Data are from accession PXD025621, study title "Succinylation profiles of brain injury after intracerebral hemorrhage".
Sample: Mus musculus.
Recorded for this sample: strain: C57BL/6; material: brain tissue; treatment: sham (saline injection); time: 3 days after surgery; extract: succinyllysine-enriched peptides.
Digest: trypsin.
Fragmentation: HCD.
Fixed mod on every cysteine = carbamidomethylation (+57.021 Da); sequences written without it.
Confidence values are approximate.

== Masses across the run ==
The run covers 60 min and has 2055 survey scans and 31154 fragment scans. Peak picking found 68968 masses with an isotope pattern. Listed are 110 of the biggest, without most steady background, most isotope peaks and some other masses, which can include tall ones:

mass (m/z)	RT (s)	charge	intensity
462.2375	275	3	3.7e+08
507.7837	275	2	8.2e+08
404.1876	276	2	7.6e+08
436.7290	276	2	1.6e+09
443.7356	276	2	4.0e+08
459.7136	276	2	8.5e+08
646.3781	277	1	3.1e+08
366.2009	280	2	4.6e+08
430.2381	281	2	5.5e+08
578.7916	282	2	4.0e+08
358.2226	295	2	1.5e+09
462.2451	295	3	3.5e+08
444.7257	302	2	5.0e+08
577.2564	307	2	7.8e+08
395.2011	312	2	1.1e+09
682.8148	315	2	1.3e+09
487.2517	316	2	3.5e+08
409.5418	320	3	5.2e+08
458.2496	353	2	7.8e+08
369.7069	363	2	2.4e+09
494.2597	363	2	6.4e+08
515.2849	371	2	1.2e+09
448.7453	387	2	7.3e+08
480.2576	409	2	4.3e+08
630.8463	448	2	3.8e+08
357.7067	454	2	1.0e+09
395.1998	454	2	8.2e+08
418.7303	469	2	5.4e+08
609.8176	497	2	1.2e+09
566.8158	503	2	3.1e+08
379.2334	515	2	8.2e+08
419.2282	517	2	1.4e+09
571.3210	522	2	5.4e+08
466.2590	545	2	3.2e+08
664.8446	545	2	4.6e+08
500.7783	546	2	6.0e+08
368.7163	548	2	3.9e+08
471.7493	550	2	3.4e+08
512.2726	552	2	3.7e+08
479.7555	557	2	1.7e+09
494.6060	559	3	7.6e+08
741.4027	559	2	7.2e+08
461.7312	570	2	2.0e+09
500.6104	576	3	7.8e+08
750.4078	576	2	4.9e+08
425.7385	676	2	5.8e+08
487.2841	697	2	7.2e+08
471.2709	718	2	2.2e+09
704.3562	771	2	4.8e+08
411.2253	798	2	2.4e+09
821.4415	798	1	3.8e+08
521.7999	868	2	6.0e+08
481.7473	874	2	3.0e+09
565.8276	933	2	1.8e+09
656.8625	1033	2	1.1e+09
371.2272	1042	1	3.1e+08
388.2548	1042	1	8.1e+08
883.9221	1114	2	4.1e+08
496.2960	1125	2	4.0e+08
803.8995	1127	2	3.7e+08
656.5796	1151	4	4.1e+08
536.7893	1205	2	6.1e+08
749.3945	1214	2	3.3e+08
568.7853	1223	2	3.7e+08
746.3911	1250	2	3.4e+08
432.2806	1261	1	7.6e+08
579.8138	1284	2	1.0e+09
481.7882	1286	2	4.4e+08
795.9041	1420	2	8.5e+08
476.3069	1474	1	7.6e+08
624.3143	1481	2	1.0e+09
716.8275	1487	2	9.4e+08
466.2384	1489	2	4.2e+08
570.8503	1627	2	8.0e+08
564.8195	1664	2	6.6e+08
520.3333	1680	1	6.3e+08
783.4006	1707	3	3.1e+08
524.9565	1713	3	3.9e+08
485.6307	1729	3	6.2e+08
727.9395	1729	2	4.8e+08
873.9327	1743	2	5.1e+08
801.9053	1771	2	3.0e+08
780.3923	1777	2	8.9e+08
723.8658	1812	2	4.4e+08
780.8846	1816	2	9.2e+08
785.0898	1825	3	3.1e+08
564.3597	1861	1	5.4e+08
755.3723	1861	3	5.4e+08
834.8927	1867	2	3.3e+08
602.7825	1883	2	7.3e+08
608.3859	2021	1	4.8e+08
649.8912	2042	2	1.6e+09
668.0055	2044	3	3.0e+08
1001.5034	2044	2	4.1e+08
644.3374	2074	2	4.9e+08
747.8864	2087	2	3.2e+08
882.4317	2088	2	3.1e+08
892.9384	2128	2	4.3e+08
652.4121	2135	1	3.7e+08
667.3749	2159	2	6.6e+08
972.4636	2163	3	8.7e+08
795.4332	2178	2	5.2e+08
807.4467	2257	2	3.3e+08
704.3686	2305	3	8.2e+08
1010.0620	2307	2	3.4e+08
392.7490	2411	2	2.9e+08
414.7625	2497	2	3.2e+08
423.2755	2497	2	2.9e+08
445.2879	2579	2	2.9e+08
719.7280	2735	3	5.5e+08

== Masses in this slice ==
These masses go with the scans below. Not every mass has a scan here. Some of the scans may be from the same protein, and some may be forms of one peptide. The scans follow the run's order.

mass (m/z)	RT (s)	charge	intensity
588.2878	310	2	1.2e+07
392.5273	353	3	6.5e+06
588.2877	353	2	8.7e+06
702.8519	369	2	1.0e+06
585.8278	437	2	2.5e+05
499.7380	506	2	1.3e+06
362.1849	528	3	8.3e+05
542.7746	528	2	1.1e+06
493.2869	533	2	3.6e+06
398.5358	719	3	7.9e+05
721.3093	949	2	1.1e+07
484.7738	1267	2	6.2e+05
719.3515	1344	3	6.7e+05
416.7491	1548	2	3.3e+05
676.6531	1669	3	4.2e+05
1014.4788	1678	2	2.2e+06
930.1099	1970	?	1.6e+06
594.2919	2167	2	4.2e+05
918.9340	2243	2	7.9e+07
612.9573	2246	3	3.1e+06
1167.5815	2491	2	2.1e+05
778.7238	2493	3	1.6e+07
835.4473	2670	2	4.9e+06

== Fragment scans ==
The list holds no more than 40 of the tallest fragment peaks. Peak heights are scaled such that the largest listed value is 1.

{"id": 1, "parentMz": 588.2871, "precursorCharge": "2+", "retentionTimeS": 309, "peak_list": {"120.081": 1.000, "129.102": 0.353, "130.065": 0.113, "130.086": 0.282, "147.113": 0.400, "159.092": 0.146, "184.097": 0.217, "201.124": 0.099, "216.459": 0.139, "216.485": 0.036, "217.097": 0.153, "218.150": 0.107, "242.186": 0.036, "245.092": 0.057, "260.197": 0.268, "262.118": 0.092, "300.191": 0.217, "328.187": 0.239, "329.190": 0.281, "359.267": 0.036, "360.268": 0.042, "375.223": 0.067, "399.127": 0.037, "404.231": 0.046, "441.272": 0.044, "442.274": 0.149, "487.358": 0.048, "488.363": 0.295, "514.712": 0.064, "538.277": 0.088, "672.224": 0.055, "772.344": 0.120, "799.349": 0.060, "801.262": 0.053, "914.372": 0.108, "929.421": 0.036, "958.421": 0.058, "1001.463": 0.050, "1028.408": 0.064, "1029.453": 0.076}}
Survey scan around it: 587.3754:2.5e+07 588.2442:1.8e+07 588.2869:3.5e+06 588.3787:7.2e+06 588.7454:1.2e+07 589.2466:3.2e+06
Fragment assignments:
147.113 y1
129.102 y1-H2O
130.086 y1-NH3
159.092 imm. W
772.344 b5
218.150 y2
201.124 a1
1029.453 b7
958.421 b6
1001.463 a7
404.231 y3
Call: K[Succinyl]EREEWAK
Confidence: low, 60%
Also possible: none of these (low, 40%)
Protein: Cytochrome b-c1 complex subunit 7 (Uqcrb, Q9D855), if the peptide is right

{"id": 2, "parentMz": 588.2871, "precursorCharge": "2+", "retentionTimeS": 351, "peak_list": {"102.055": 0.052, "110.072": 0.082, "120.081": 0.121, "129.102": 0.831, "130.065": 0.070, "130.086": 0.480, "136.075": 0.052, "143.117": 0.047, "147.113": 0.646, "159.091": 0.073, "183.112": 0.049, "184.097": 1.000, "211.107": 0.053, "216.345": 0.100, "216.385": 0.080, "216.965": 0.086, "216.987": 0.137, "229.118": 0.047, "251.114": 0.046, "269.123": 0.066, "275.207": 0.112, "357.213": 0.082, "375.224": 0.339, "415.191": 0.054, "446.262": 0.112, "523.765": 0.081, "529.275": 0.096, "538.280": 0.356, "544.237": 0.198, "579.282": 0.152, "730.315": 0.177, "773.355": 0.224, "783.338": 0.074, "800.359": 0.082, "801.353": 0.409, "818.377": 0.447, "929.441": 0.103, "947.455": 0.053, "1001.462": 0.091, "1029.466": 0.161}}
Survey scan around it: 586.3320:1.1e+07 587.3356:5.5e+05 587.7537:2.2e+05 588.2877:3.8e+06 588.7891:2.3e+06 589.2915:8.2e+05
Fragment assignments:
129.102 y1-H2O
147.113 y1
130.086 y1-NH3
801.353 b6
375.224 y2
773.355 a6
544.237 b4
730.315 b5
1029.466 b7
579.282 precursor-H2O^2+
446.262 y3
1001.462 a7
357.213 y2-H2O
523.765 y7^2+
783.338 b6-H2O
159.091 imm. W
269.123 b2-NH3
415.191 b3
102.055 a1
Call: EREEWAK[Succinyl]K
Confidence: high, 99%
Also possible: none
Protein: Cytochrome b-c1 complex subunit 7 (Uqcrb, Q9D855)

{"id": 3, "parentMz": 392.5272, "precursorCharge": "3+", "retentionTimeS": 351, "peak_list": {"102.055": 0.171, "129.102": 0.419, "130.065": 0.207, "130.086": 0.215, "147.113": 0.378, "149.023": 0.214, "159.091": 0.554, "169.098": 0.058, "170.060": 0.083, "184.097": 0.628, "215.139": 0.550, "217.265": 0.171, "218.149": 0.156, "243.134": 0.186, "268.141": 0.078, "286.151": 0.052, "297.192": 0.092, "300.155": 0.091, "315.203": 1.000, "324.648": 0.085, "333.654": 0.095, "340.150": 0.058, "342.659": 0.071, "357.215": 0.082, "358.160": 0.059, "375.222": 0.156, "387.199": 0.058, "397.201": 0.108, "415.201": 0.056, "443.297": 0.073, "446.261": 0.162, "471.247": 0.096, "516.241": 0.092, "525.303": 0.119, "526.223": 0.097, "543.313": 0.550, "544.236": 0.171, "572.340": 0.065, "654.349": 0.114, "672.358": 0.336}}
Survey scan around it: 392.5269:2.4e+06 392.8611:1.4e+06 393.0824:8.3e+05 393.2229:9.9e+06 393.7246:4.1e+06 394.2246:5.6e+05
Same neutral mass as scan 2, at another charge and at about the same time. The peaks in common include scan 2's b4, y1, y2 and y3.
Fragment assignments:
159.091 imm. W
129.102 y1-H2O
147.113 y1
130.086 y1-NH3
544.236 b4
102.055 a1
446.261 y3
375.222 y2
526.223 b4-H2O
516.241 a4
357.215 y2-H2O
268.141 b2-H2O
387.199 a3
286.151 b2
Call: EREEWAK[Succinyl]K
Confidence: high, 99%
Also possible: none
Protein: Cytochrome b-c1 complex subunit 7 (Uqcrb, Q9D855)

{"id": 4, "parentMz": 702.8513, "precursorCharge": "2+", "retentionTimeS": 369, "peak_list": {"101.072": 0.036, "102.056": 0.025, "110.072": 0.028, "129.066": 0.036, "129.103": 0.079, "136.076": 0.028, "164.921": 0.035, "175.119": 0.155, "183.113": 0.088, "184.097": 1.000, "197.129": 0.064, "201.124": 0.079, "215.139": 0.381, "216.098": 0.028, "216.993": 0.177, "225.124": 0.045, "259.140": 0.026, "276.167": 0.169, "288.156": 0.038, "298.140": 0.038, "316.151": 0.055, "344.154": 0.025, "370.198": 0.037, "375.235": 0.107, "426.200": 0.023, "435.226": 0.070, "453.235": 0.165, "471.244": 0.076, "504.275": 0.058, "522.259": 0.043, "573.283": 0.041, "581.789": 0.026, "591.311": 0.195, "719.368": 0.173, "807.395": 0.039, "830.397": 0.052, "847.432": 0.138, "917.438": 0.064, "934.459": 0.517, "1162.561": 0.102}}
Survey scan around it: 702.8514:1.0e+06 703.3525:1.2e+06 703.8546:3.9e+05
Fragment assignments:
934.459 y8
215.139 a2
591.311 y5
719.368 y6
276.167 y2
453.235 b3-H2O
175.119 y1
847.432 y7
375.235 y3
1162.561 y9
183.113 internal-VT-H2O
201.124 internal-VT
471.244 b3
917.438 y8-NH3
504.275 y4
316.151 internal-K[Succinyl]S
830.397 y7-NH3
225.124 b2-H2O
288.156 internal-K[Succinyl]S-CO
298.140 internal-K[Succinyl]S-H2O
101.072 imm. Q
216.098 internal-SQ
581.789 y9^2+
259.140 y2-NH3
344.154 internal-SQQ
102.056 a1
Call: EIK[Succinyl]SQQSEVTR
Confidence: high, 99%
Also possible: none
Protein: SH3 domain-binding glutamic acid-rich-like protein 3 (Sh3bgrl3, Q91VW3)

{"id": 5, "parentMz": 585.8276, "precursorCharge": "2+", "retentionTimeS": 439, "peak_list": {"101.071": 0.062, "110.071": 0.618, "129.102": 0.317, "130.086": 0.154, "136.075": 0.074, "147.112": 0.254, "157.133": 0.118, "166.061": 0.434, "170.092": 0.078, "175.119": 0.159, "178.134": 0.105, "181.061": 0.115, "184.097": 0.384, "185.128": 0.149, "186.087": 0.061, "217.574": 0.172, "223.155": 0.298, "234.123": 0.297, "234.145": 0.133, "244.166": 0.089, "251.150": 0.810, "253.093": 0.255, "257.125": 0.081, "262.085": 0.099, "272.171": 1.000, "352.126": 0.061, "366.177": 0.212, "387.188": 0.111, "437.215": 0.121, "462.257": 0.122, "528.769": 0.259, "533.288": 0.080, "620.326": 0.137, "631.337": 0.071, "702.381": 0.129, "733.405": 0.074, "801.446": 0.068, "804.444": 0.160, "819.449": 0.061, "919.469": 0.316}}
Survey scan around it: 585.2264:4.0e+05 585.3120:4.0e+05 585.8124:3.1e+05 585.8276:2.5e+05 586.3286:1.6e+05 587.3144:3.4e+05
Fragment assignments:
129.102 y1-H2O
147.112 y1
130.086 y1-NH3
185.128 b2
702.381 y6
157.133 a2
631.337 y5
801.446 y7
101.071 imm. Q
Call: IAGQVAAANK[Succinyl]K
Confidence: fairly high, 90%
Also possible: none
Protein: Small ribosomal subunit protein eS19 (Rps19, Q9CZX8)

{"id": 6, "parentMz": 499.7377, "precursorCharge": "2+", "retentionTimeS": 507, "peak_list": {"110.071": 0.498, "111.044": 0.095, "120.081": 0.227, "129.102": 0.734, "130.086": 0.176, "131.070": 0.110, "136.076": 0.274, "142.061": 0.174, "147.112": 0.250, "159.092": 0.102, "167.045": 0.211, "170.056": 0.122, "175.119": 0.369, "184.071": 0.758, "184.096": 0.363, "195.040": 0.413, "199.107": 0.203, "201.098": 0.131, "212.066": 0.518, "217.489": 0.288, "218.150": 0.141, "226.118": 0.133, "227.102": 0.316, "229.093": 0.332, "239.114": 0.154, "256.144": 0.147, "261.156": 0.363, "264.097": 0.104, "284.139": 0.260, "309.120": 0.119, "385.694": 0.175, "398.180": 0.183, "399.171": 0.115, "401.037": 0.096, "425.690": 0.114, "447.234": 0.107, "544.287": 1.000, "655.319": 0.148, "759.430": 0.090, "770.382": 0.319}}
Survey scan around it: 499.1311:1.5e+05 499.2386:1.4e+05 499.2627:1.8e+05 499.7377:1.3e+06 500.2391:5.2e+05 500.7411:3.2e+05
Fragment assignments:
544.287 y4
129.102 y1-H2O
212.066 b2-NH3
261.156 y2
229.093 b2
770.382 y6
147.112 y1
398.180 internal-PWN
130.086 y1-NH3
385.694 y6^2+
655.319 y5-H2O
201.098 a2
309.120 b3-NH3
447.234 y3
159.092 imm. W
Call: NNPEPWNK
Confidence: high, 99%
Also possible: none
Protein: Cytochrome c oxidase subunit NDUFA4 (Ndufa4, Q62425)

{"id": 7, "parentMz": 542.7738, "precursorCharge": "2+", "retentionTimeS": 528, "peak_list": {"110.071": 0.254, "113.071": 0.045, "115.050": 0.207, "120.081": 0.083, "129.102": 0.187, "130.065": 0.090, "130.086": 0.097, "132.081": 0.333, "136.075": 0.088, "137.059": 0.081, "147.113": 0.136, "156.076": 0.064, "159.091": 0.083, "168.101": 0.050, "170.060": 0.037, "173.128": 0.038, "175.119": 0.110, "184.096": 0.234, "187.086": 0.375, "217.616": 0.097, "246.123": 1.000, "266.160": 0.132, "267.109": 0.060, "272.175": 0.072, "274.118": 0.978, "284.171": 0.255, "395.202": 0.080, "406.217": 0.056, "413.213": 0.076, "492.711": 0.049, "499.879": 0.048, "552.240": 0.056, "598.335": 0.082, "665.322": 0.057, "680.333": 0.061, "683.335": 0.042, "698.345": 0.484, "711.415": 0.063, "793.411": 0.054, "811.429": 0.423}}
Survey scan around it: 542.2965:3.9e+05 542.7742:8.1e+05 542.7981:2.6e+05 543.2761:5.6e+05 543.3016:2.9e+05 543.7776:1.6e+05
Fragment assignments:
246.123 a2
274.118 b2
698.345 y5
811.429 y6
284.171 y2
110.071 imm. H
129.102 y1-H2O
147.113 y1
266.160 y2-H2O
130.086 y1-NH3
159.091 imm. W
395.202 y3-H2O
413.213 y3
680.333 y5-H2O
267.109 internal-EH
406.217 y6^2+
552.240 internal-GK[Succinyl]EH
793.411 y6-H2O
Call: SWIGK[Succinyl]EHK
Confidence: high, 99%
Also possible: none
Protein: Mitochondrial protein C2orf69 homolog (Q9D9H8)

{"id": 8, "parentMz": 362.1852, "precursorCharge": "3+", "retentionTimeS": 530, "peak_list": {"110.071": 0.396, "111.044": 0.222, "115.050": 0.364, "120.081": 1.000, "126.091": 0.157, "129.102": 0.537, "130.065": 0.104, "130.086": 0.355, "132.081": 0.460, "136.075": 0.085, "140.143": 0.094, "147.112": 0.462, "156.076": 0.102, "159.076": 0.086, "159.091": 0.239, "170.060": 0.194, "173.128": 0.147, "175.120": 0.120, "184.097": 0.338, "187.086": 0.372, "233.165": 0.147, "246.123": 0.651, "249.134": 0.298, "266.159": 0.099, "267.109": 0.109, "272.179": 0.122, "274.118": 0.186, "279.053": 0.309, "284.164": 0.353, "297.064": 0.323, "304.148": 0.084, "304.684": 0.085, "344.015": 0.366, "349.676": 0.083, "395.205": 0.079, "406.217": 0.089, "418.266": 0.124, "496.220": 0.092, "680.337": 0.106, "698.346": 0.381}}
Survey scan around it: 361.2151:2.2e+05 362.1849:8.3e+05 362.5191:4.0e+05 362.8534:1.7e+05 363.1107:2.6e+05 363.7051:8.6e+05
Same neutral mass as scan 7, at another charge and at about the same time. Shared peaks include scan 7's b2, y1, y5 and y6^2+.
Fragment assignments:
246.123 a2
129.102 y1-H2O
147.112 y1
110.071 imm. H
698.346 y5
130.086 y1-NH3
159.091 imm. W
274.118 b2
680.337 y5-H2O
266.159 y2-H2O
406.217 y6^2+
349.676 y5^2+
395.205 y3-H2O
Call: SWIGK[Succinyl]EHK
Confidence: fairly high, 90%
Also possible: none
Protein: Mitochondrial protein C2orf69 homolog (Q9D9H8)

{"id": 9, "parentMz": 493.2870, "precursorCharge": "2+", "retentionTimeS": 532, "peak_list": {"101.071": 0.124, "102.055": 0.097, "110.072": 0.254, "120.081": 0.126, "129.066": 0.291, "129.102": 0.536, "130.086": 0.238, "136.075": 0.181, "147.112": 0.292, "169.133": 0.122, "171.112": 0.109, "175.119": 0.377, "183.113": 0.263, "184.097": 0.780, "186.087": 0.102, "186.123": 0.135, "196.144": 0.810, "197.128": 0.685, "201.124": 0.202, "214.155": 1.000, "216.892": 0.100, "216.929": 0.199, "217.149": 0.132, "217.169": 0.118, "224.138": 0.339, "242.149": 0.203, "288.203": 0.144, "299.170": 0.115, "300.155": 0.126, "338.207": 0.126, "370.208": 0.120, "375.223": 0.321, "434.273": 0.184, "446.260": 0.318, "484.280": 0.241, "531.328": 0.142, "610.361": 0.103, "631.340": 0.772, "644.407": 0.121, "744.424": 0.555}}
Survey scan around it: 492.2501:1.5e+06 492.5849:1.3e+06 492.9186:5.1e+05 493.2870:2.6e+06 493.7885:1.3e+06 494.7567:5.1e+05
Fragment assignments:
214.155 a2
631.340 y5
744.424 y6
129.102 y1-H2O
224.138 b2-H2O
375.223 y2
446.260 y3
147.112 y1
484.280 precursor-H2O^2+
130.086 y1-NH3
242.149 b2
300.155 internal-AK[Succinyl]
338.207 b3-NH3
101.071 a1
370.208 internal-LGQA
299.170 internal-LGQ
171.112 internal-LG
186.087 internal-GQ
Call: QILGQAK[Succinyl]K
Confidence: high, 99%
Also possible: none
Protein: Cytochrome c oxidase subunit NDUFA4 (Ndufa4, Q62425)

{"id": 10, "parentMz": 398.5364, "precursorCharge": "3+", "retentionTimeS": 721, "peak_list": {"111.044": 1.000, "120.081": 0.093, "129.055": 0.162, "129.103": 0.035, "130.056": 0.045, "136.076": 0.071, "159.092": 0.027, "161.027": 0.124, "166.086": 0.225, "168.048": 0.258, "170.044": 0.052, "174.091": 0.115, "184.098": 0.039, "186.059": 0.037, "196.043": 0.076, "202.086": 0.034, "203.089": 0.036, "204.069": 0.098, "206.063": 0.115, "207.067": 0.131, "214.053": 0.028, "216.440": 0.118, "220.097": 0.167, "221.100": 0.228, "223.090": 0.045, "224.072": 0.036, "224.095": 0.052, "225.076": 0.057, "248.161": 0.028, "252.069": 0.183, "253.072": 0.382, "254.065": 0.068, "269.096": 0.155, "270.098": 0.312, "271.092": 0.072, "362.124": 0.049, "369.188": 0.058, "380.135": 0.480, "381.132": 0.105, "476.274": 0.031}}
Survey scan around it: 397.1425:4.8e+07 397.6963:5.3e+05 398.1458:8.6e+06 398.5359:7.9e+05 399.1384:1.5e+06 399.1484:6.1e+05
Fragment assignments: no ion series assigned
Call: no confident match

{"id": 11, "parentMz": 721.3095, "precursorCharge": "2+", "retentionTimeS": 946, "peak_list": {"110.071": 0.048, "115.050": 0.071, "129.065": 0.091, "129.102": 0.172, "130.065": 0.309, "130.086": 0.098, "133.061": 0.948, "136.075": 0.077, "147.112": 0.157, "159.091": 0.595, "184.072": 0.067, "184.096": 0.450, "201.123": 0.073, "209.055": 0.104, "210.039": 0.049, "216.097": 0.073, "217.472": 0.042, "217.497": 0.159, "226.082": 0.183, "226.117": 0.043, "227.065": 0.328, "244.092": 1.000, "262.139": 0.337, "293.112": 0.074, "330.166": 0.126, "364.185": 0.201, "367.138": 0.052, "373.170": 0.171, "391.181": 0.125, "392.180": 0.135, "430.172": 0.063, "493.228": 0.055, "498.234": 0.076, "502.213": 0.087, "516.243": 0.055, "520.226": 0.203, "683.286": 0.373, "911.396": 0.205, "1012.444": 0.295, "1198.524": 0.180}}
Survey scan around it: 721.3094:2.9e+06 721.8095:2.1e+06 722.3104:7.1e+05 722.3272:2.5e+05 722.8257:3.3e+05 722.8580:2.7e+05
Fragment assignments:
244.092 b2
159.091 imm. W
683.286 y5
262.139 y2
227.065 b2-NH3
1012.444 y7
911.396 y6
520.226 y4
364.185 internal-K[Succinyl]Y-CO
226.082 b2-H2O
1198.524 y8
129.102 y1-H2O
373.170 y3-H2O
147.112 y1
392.180 internal-K[Succinyl]Y
330.166 internal-TK[Succinyl]
391.181 y3
130.086 y1-NH3
502.213 y4-H2O
136.075 imm. Y
498.234 internal-WTK[Succinyl]-H2O
293.112 internal-YE
216.097 a2
430.172 b3
493.228 internal-TK[Succinyl]Y
516.243 internal-WTK[Succinyl]
Call: DQWTK[Succinyl]YEEDK
Confidence: high, 99%
Also possible: none
Protein: Cytochrome b-c1 complex subunit 7 (Uqcrb, Q9D855)

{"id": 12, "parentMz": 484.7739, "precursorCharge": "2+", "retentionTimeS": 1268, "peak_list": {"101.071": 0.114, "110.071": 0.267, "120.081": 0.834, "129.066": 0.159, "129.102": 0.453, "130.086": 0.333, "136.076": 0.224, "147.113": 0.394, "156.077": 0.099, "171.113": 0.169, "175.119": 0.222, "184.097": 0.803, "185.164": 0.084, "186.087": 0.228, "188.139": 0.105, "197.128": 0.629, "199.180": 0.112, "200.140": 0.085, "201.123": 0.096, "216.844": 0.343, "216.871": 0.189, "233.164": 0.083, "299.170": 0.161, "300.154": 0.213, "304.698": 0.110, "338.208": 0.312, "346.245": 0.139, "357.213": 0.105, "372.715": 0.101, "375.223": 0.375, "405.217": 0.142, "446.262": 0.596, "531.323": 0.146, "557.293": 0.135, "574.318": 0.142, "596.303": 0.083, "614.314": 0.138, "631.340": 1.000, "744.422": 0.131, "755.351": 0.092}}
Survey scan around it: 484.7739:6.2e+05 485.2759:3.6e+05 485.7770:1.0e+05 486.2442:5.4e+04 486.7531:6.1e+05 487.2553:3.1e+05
Against scan 9, this peptide measures about 17.03 Da lighter. Recurring here: that scan's y1, y2, y3, y5 and y6.
Fragment assignments:
631.340 y5
197.128 a2
446.262 y3
129.102 y1-H2O
147.113 y1
375.223 y2
130.086 y1-NH3
338.208 b3
186.087 internal-GQ
300.154 internal-AK[Succinyl]
171.113 internal-LG
299.170 internal-LGQ
574.318 y4
614.314 y5-NH3
557.293 y4-NH3
744.422 y6
101.071 imm. Q
357.213 y2-H2O
372.715 y6^2+
Call: [Gln->pyro-Glu]-QILGQAK[Succinyl]K
Confidence: high, 99%
Also possible: none
Protein: Cytochrome c oxidase subunit NDUFA4 (Ndufa4, Q62425)

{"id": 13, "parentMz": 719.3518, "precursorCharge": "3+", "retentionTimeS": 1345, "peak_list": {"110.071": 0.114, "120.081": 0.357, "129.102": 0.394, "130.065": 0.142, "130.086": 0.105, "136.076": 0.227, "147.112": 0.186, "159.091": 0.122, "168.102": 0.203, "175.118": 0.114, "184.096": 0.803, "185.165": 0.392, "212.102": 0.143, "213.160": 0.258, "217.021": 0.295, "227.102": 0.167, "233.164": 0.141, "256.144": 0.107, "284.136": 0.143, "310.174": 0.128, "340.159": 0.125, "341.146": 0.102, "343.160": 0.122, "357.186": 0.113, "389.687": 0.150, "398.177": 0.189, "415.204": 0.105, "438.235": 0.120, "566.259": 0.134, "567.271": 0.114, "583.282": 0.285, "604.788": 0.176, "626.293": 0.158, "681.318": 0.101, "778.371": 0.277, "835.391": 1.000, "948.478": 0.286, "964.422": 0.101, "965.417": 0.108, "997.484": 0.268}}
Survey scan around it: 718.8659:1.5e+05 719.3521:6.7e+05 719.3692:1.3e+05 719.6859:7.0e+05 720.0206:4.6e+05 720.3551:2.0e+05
Fragment assignments:
835.391 y7
129.102 y1-H2O
948.478 y8
583.282 b5
778.371 y6
136.076 imm. Y
147.112 y1
604.788 b9^2+
227.102 internal-PE
626.293 internal-PWNK[Succinyl]
389.687 y6^2+
284.136 internal-PW
212.102 internal-NP
566.259 b5-NH3
310.174 y2
340.159 b3-NH3
343.160 internal-NK[Succinyl]
159.091 imm. W
438.235 y3
567.271 y4
357.186 b3
256.144 internal-PW-CO
130.086 y1-NH3
341.146 internal-NPE
681.318 y5
Call: KNNPEPWNK[Succinyl]LGPNEQYK
Confidence: high, 99%
Also possible: none
Protein: Cytochrome c oxidase subunit NDUFA4 (Ndufa4, Q62425)

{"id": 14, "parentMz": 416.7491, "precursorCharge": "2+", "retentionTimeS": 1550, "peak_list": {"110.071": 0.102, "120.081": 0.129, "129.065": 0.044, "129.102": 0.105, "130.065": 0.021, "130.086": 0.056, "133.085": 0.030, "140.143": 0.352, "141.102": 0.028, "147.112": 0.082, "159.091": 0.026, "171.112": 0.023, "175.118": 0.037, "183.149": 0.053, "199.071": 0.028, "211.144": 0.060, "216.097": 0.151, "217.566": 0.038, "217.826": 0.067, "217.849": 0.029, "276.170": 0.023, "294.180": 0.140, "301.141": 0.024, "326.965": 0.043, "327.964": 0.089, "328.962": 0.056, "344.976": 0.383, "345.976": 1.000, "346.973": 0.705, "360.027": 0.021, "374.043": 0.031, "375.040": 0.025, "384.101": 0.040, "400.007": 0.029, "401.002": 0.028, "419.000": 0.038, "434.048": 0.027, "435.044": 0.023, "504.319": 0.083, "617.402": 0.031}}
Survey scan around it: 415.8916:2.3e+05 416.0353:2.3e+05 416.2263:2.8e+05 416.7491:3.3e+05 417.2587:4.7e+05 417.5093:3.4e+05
Fragment assignments:
216.097 b2
294.180 y2
120.081 imm. F
129.102 y1-H2O
504.319 y4
147.112 y1
130.086 y1-NH3
617.402 y5
199.071 b2-NH3
276.170 y2-H2O
Call: TNLPIFK
Confidence: medium, 80%
Also possible: none of these (very low, 20%)
Protein: Sorting nexin-3 (Snx3, O70492) (or a close relative), if the peptide is right

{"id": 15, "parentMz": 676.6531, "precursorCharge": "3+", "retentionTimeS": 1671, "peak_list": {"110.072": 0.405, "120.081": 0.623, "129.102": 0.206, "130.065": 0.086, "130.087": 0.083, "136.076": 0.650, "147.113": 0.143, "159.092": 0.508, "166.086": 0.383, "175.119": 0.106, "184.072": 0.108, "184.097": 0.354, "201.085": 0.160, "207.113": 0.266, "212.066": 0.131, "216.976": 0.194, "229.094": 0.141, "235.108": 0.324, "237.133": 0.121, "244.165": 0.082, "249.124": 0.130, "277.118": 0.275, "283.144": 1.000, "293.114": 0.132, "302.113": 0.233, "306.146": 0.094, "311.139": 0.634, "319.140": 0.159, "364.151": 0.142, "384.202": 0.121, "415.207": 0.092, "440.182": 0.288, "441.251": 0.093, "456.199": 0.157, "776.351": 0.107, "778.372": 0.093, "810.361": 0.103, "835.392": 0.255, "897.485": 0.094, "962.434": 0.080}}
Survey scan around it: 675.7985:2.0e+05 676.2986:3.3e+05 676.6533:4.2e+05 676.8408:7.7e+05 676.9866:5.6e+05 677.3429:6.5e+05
Relative to scan 13, the neutral mass is about 128.10 Da lighter. The peaks in common include that scan's y1, y6 and y7. Moved by the same mass: scan 13's b3 to 229.094 (b2 here).
Fragment assignments:
136.076 imm. Y
159.092 imm. W
835.392 y7
129.102 y1-H2O
147.113 y1
229.094 b2
212.066 b2-NH3
778.372 y6
130.087 y1-NH3
Call: NNPEPWNK[Succinyl]LGPNEQYK
Confidence: fairly high, 90%
Also possible: none
Protein: Cytochrome c oxidase subunit NDUFA4 (Ndufa4, Q62425)

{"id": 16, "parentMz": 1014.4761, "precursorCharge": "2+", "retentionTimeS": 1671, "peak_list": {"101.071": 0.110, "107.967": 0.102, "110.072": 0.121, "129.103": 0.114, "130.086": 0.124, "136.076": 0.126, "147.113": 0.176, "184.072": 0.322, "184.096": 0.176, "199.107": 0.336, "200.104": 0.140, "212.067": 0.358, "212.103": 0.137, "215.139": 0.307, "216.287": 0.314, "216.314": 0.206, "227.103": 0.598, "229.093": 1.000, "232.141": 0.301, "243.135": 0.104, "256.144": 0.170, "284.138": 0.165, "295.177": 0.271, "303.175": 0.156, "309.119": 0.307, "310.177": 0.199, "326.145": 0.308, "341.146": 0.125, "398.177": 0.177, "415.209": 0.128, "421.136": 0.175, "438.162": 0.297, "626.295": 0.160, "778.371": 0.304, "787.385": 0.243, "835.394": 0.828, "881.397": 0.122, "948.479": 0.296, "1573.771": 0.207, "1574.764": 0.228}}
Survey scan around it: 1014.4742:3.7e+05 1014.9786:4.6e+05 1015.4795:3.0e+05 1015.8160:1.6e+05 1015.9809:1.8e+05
The same neutral mass as scan 15, at another charge and at about the same time. Shared peaks include that scan's b2, y1, y6 and y7.
Fragment assignments:
229.093 b2
835.394 y7
227.103 internal-PE
212.067 b2-NH3
199.107 internal-PE-CO
326.145 b3
309.119 b3-NH3
778.371 y6
438.162 b4-NH3
948.479 y8
787.385 y12^2+
1574.764 y12 13C
1573.771 y12
310.177 y2
147.113 y1
256.144 internal-PW-CO
284.138 internal-PW
626.295 internal-PWNK[Succinyl]
212.103 internal-NP
136.076 imm. Y
341.146 internal-NPE
130.086 y1-NH3
129.103 y1-H2O
101.071 imm. Q
Call: NNPEPWNK[Succinyl]LGPNEQYK
Confidence: high, 99%
Also possible: none
Protein: Cytochrome c oxidase subunit NDUFA4 (Ndufa4, Q62425)

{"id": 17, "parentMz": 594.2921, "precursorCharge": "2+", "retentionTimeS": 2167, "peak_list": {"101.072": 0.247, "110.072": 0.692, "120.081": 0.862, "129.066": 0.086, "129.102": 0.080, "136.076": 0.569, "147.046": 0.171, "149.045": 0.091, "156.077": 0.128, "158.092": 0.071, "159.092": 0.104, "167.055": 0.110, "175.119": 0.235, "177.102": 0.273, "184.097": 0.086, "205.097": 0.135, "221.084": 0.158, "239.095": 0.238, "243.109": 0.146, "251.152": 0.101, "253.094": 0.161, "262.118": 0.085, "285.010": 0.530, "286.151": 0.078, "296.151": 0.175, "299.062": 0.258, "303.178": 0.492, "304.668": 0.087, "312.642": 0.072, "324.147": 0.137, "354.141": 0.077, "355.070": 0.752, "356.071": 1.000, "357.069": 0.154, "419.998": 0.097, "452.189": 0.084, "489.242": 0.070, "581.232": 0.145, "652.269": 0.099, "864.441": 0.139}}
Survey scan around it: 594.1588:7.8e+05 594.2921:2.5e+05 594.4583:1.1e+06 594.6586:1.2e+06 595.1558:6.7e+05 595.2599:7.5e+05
Fragment assignments: no ion series assigned
Call: unknown

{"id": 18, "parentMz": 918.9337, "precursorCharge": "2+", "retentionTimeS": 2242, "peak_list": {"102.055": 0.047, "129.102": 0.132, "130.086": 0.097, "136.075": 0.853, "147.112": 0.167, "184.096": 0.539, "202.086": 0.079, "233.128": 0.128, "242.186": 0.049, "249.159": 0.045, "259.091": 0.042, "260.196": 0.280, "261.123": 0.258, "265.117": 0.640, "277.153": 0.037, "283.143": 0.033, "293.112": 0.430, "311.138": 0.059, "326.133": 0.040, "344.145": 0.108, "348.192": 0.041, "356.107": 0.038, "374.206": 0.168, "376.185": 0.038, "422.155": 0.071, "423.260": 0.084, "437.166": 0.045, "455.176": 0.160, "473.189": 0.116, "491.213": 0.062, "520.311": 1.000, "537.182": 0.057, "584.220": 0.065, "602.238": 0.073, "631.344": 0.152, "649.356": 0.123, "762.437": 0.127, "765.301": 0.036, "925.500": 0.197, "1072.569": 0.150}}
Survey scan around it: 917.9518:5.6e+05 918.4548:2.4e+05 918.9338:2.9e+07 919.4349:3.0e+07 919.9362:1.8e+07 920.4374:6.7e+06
Fragment assignments:
520.311 y4
136.075 imm. Y
265.117 a2
293.112 b2
260.196 y2
261.123 internal-PY
925.500 y7
374.206 internal-PYL
147.112 y1
455.176 internal-EDK[Succinyl]-H2O
631.344 y5-H2O
1072.569 y8
129.102 y1-H2O
233.128 internal-PY-CO
762.437 y6
649.356 y5
473.189 internal-EDK[Succinyl]
344.145 internal-DK[Succinyl]
130.086 y1-NH3
423.260 y3
422.155 b3
491.213 internal-DK[Succinyl]F
311.138 internal-FY
537.182 b4
242.186 y2-H2O
102.055 imm. E
249.159 internal-YL-CO
259.091 internal-EE
348.192 internal-K[Succinyl]F-CO
376.185 internal-K[Succinyl]F
277.153 internal-YL
283.143 internal-FY-CO
Call: YEEDK[Succinyl]FYLEPYLK
Confidence: high, 99%
Also possible: none
Protein: Cytochrome b-c1 complex subunit 7 (Uqcrb, Q9D855)

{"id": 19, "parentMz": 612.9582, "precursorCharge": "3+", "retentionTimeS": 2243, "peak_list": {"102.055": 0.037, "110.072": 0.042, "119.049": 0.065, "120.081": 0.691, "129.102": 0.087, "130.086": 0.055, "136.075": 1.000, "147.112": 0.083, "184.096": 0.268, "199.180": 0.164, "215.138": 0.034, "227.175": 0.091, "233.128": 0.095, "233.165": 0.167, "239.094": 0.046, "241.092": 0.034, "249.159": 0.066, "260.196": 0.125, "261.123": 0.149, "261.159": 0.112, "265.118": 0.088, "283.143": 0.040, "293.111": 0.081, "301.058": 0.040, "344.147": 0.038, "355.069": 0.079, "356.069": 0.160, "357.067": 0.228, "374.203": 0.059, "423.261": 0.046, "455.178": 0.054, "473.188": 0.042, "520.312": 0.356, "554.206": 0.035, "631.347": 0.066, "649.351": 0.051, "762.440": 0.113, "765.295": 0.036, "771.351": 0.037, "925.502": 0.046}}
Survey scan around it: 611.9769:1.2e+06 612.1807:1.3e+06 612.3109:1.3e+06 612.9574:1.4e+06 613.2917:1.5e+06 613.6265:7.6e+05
Same neutral mass as scan 18, at another charge and at about the same time. Shared peaks include scan 18's b2, y1, y2, y3, y4, y5, y6 and y7.
Fragment assignments:
136.075 imm. Y
120.081 imm. F
520.312 y4
261.123 internal-PY
260.196 y2
762.440 y6
233.128 internal-PY-CO
265.118 a2
129.102 y1-H2O
147.112 y1
293.111 b2
631.347 y5-H2O
130.086 y1-NH3
455.178 internal-EDK[Succinyl]-H2O
649.351 y5
925.502 y7
423.261 y3
473.188 internal-EDK[Succinyl]
344.147 internal-DK[Succinyl]
102.055 imm. E
765.295 b5
Call: YEEDK[Succinyl]FYLEPYLK
Confidence: high, 99%
Also possible: none
Protein: Cytochrome b-c1 complex subunit 7 (Uqcrb, Q9D855)

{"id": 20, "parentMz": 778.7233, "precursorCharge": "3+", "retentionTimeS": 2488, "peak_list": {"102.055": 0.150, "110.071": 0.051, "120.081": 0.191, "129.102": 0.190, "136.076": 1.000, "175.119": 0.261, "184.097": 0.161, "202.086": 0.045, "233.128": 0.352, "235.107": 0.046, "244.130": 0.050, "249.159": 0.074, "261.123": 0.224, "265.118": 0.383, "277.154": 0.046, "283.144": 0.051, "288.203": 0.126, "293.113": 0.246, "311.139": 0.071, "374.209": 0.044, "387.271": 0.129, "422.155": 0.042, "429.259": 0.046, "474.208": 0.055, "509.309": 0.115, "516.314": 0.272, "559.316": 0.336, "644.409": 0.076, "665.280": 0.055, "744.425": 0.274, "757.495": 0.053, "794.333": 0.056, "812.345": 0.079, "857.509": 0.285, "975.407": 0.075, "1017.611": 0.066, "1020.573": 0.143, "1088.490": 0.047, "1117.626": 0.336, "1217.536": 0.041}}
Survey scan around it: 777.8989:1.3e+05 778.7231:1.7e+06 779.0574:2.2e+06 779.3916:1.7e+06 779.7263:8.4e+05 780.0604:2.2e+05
Fragment assignments:
136.076 imm. Y
265.118 a2
233.128 internal-PY-CO
1117.626 y8
559.316 y8^2+
857.509 y6
744.425 y5
516.314 y4
175.119 y1
293.113 b2
261.123 internal-PY
120.081 imm. F
102.055 imm. E
1020.573 y7
387.271 y3
288.203 y2
812.345 b6
975.407 b7
249.159 internal-YL-CO
311.139 internal-FY
794.333 b6-H2O
665.280 b5
283.144 internal-FY-CO
244.130 internal-DK
1088.490 b8
277.154 internal-YL
429.259 y6^2+
374.209 internal-PYL
422.155 b3
1217.536 b9
Call: YEEDKFYLEPYLK[Succinyl]EVIR
Confidence: high, 99%
Also possible: none
Protein: Cytochrome b-c1 complex subunit 7 (Uqcrb, Q9D855)

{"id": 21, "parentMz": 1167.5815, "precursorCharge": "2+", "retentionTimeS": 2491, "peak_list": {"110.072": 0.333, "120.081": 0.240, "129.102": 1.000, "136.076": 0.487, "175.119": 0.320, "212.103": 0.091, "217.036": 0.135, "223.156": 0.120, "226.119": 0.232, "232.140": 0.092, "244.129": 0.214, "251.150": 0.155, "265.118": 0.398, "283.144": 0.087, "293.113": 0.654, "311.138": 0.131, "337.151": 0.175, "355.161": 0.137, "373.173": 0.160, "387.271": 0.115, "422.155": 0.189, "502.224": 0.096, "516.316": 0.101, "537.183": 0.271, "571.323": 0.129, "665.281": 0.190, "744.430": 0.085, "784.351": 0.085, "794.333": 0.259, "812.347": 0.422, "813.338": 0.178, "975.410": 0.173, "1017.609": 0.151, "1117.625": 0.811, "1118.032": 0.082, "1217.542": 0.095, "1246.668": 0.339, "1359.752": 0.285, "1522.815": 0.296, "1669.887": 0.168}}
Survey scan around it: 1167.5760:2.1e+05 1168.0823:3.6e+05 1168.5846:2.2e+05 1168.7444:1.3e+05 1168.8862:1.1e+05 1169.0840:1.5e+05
Same neutral mass as scan 20, at another charge and at about the same time. The peaks in common include scan 20's b6, b7, b9, y1, y3, y4, y5 and y8.
Fragment assignments:
1117.625 y8
293.113 b2
136.076 imm. Y
812.347 b6
265.118 a2
1246.668 y9
175.119 y1
1522.815 y11
1359.752 y10
537.183 b4
794.333 b6-H2O
120.081 imm. F
244.129 internal-DK
665.281 b5
422.155 b3
975.410 b7
1669.887 y12
373.173 internal-EDK
355.161 internal-EDK-H2O
311.138 internal-FY
387.271 y3
516.316 y4
1217.542 b9
283.144 internal-FY-CO
744.430 y5
784.351 a6
Call: YEEDKFYLEPYLK[Succinyl]EVIR
Confidence: high, 99%
Also possible: none
Protein: Cytochrome b-c1 complex subunit 7 (Uqcrb, Q9D855)

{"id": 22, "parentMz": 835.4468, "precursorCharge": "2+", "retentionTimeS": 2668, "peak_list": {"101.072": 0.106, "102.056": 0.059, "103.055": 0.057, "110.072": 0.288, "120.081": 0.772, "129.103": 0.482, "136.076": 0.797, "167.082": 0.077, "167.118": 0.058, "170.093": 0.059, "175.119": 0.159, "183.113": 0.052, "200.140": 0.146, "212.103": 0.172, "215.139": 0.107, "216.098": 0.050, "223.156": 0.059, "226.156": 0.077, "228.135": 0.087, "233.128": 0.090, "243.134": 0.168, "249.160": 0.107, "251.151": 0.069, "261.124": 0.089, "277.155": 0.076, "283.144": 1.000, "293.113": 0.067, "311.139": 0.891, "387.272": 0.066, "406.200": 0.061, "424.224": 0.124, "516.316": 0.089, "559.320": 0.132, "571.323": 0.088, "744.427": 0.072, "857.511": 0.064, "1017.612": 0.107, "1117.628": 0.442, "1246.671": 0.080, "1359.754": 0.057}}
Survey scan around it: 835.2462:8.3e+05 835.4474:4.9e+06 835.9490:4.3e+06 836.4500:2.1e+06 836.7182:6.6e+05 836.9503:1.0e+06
Compared with scan 20, the neutral mass is about 664.27 Da lighter. Shared peaks include that scan's y1, y3, y4, y5, y6, y8 and y8^2+. Shifted by that mass: scan 20's b7 to 311.139 (b2 here), b8 to 424.224 (b3 here).
Fragment assignments:
283.144 a2
311.139 b2
136.076 imm. Y
120.081 imm. F
1117.628 y8
243.134 internal-LE
175.119 y1
559.320 y8^2+
424.224 b3
215.139 internal-LE-CO
249.160 internal-YL-CO
233.128 internal-PY-CO
261.124 internal-PY
516.316 y4
1246.671 y9
277.155 internal-YL
744.427 y5
387.272 y3
857.511 y6
406.200 internal-YLE
102.056 imm. E
1359.754 y10
Call: FYLEPYLK[Succinyl]EVIR
Confidence: high, 99%
Also possible: none
Protein: Cytochrome b-c1 complex subunit 7 (Uqcrb, Q9D855)

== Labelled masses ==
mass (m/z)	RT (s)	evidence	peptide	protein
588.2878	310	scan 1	K[Succinyl]EREEWAK (uncertain)	Uqcrb, if the peptide is right
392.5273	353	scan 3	EREEWAK[Succinyl]K	Uqcrb
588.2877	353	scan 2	EREEWAK[Succinyl]K	Uqcrb
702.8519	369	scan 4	EIK[Succinyl]SQQSEVTR	Sh3bgrl3
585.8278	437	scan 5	IAGQVAAANK[Succinyl]K	Rps19
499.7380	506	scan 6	NNPEPWNK	Ndufa4
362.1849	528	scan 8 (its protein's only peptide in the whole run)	SWIGK[Succinyl]EHK	Mitochondrial protein C2orf69 homolog (Q9D9H8) (rests on one peptide)
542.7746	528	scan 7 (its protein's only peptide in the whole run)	SWIGK[Succinyl]EHK	Mitochondrial protein C2orf69 homolog (Q9D9H8) (rests on one peptide)
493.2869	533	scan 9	QILGQAK[Succinyl]K	Ndufa4
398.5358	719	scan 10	unassigned	-
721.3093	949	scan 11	DQWTK[Succinyl]YEEDK	Uqcrb
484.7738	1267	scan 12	[Gln->pyro-Glu]-QILGQAK[Succinyl]K	Ndufa4
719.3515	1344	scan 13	KNNPEPWNK[Succinyl]LGPNEQYK	Ndufa4
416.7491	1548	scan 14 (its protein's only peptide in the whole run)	TNLPIFK (uncertain)	Snx3 (or a close relative), if the peptide is right (rests on one peptide)
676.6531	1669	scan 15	NNPEPWNK[Succinyl]LGPNEQYK	Ndufa4
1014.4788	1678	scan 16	NNPEPWNK[Succinyl]LGPNEQYK	Ndufa4
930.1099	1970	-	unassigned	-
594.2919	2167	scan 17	unassigned	-
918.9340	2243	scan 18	YEEDK[Succinyl]FYLEPYLK	Uqcrb
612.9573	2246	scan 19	YEEDK[Succinyl]FYLEPYLK	Uqcrb
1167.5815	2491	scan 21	YEEDKFYLEPYLK[Succinyl]EVIR	Uqcrb
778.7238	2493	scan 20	YEEDKFYLEPYLK[Succinyl]EVIR	Uqcrb
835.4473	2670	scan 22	FYLEPYLK[Succinyl]EVIR	Uqcrb

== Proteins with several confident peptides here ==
- Scans 2, 3, 11, 18, 19, 20, 21 and 22: 5 peptides of Cytochrome b-c1 complex subunit 7 (Uqcrb, Q9D855). These scans cover residues 79-100 and 104-111 of its 111 residues. Scan 1 may belong here too.
- Scans 6, 9, 12, 13, 15 and 16: 4 peptides of Cytochrome c oxidase subunit NDUFA4 (Ndufa4, Q62425). These scans cover residues 4-11 and 48-64 of its 82 residues.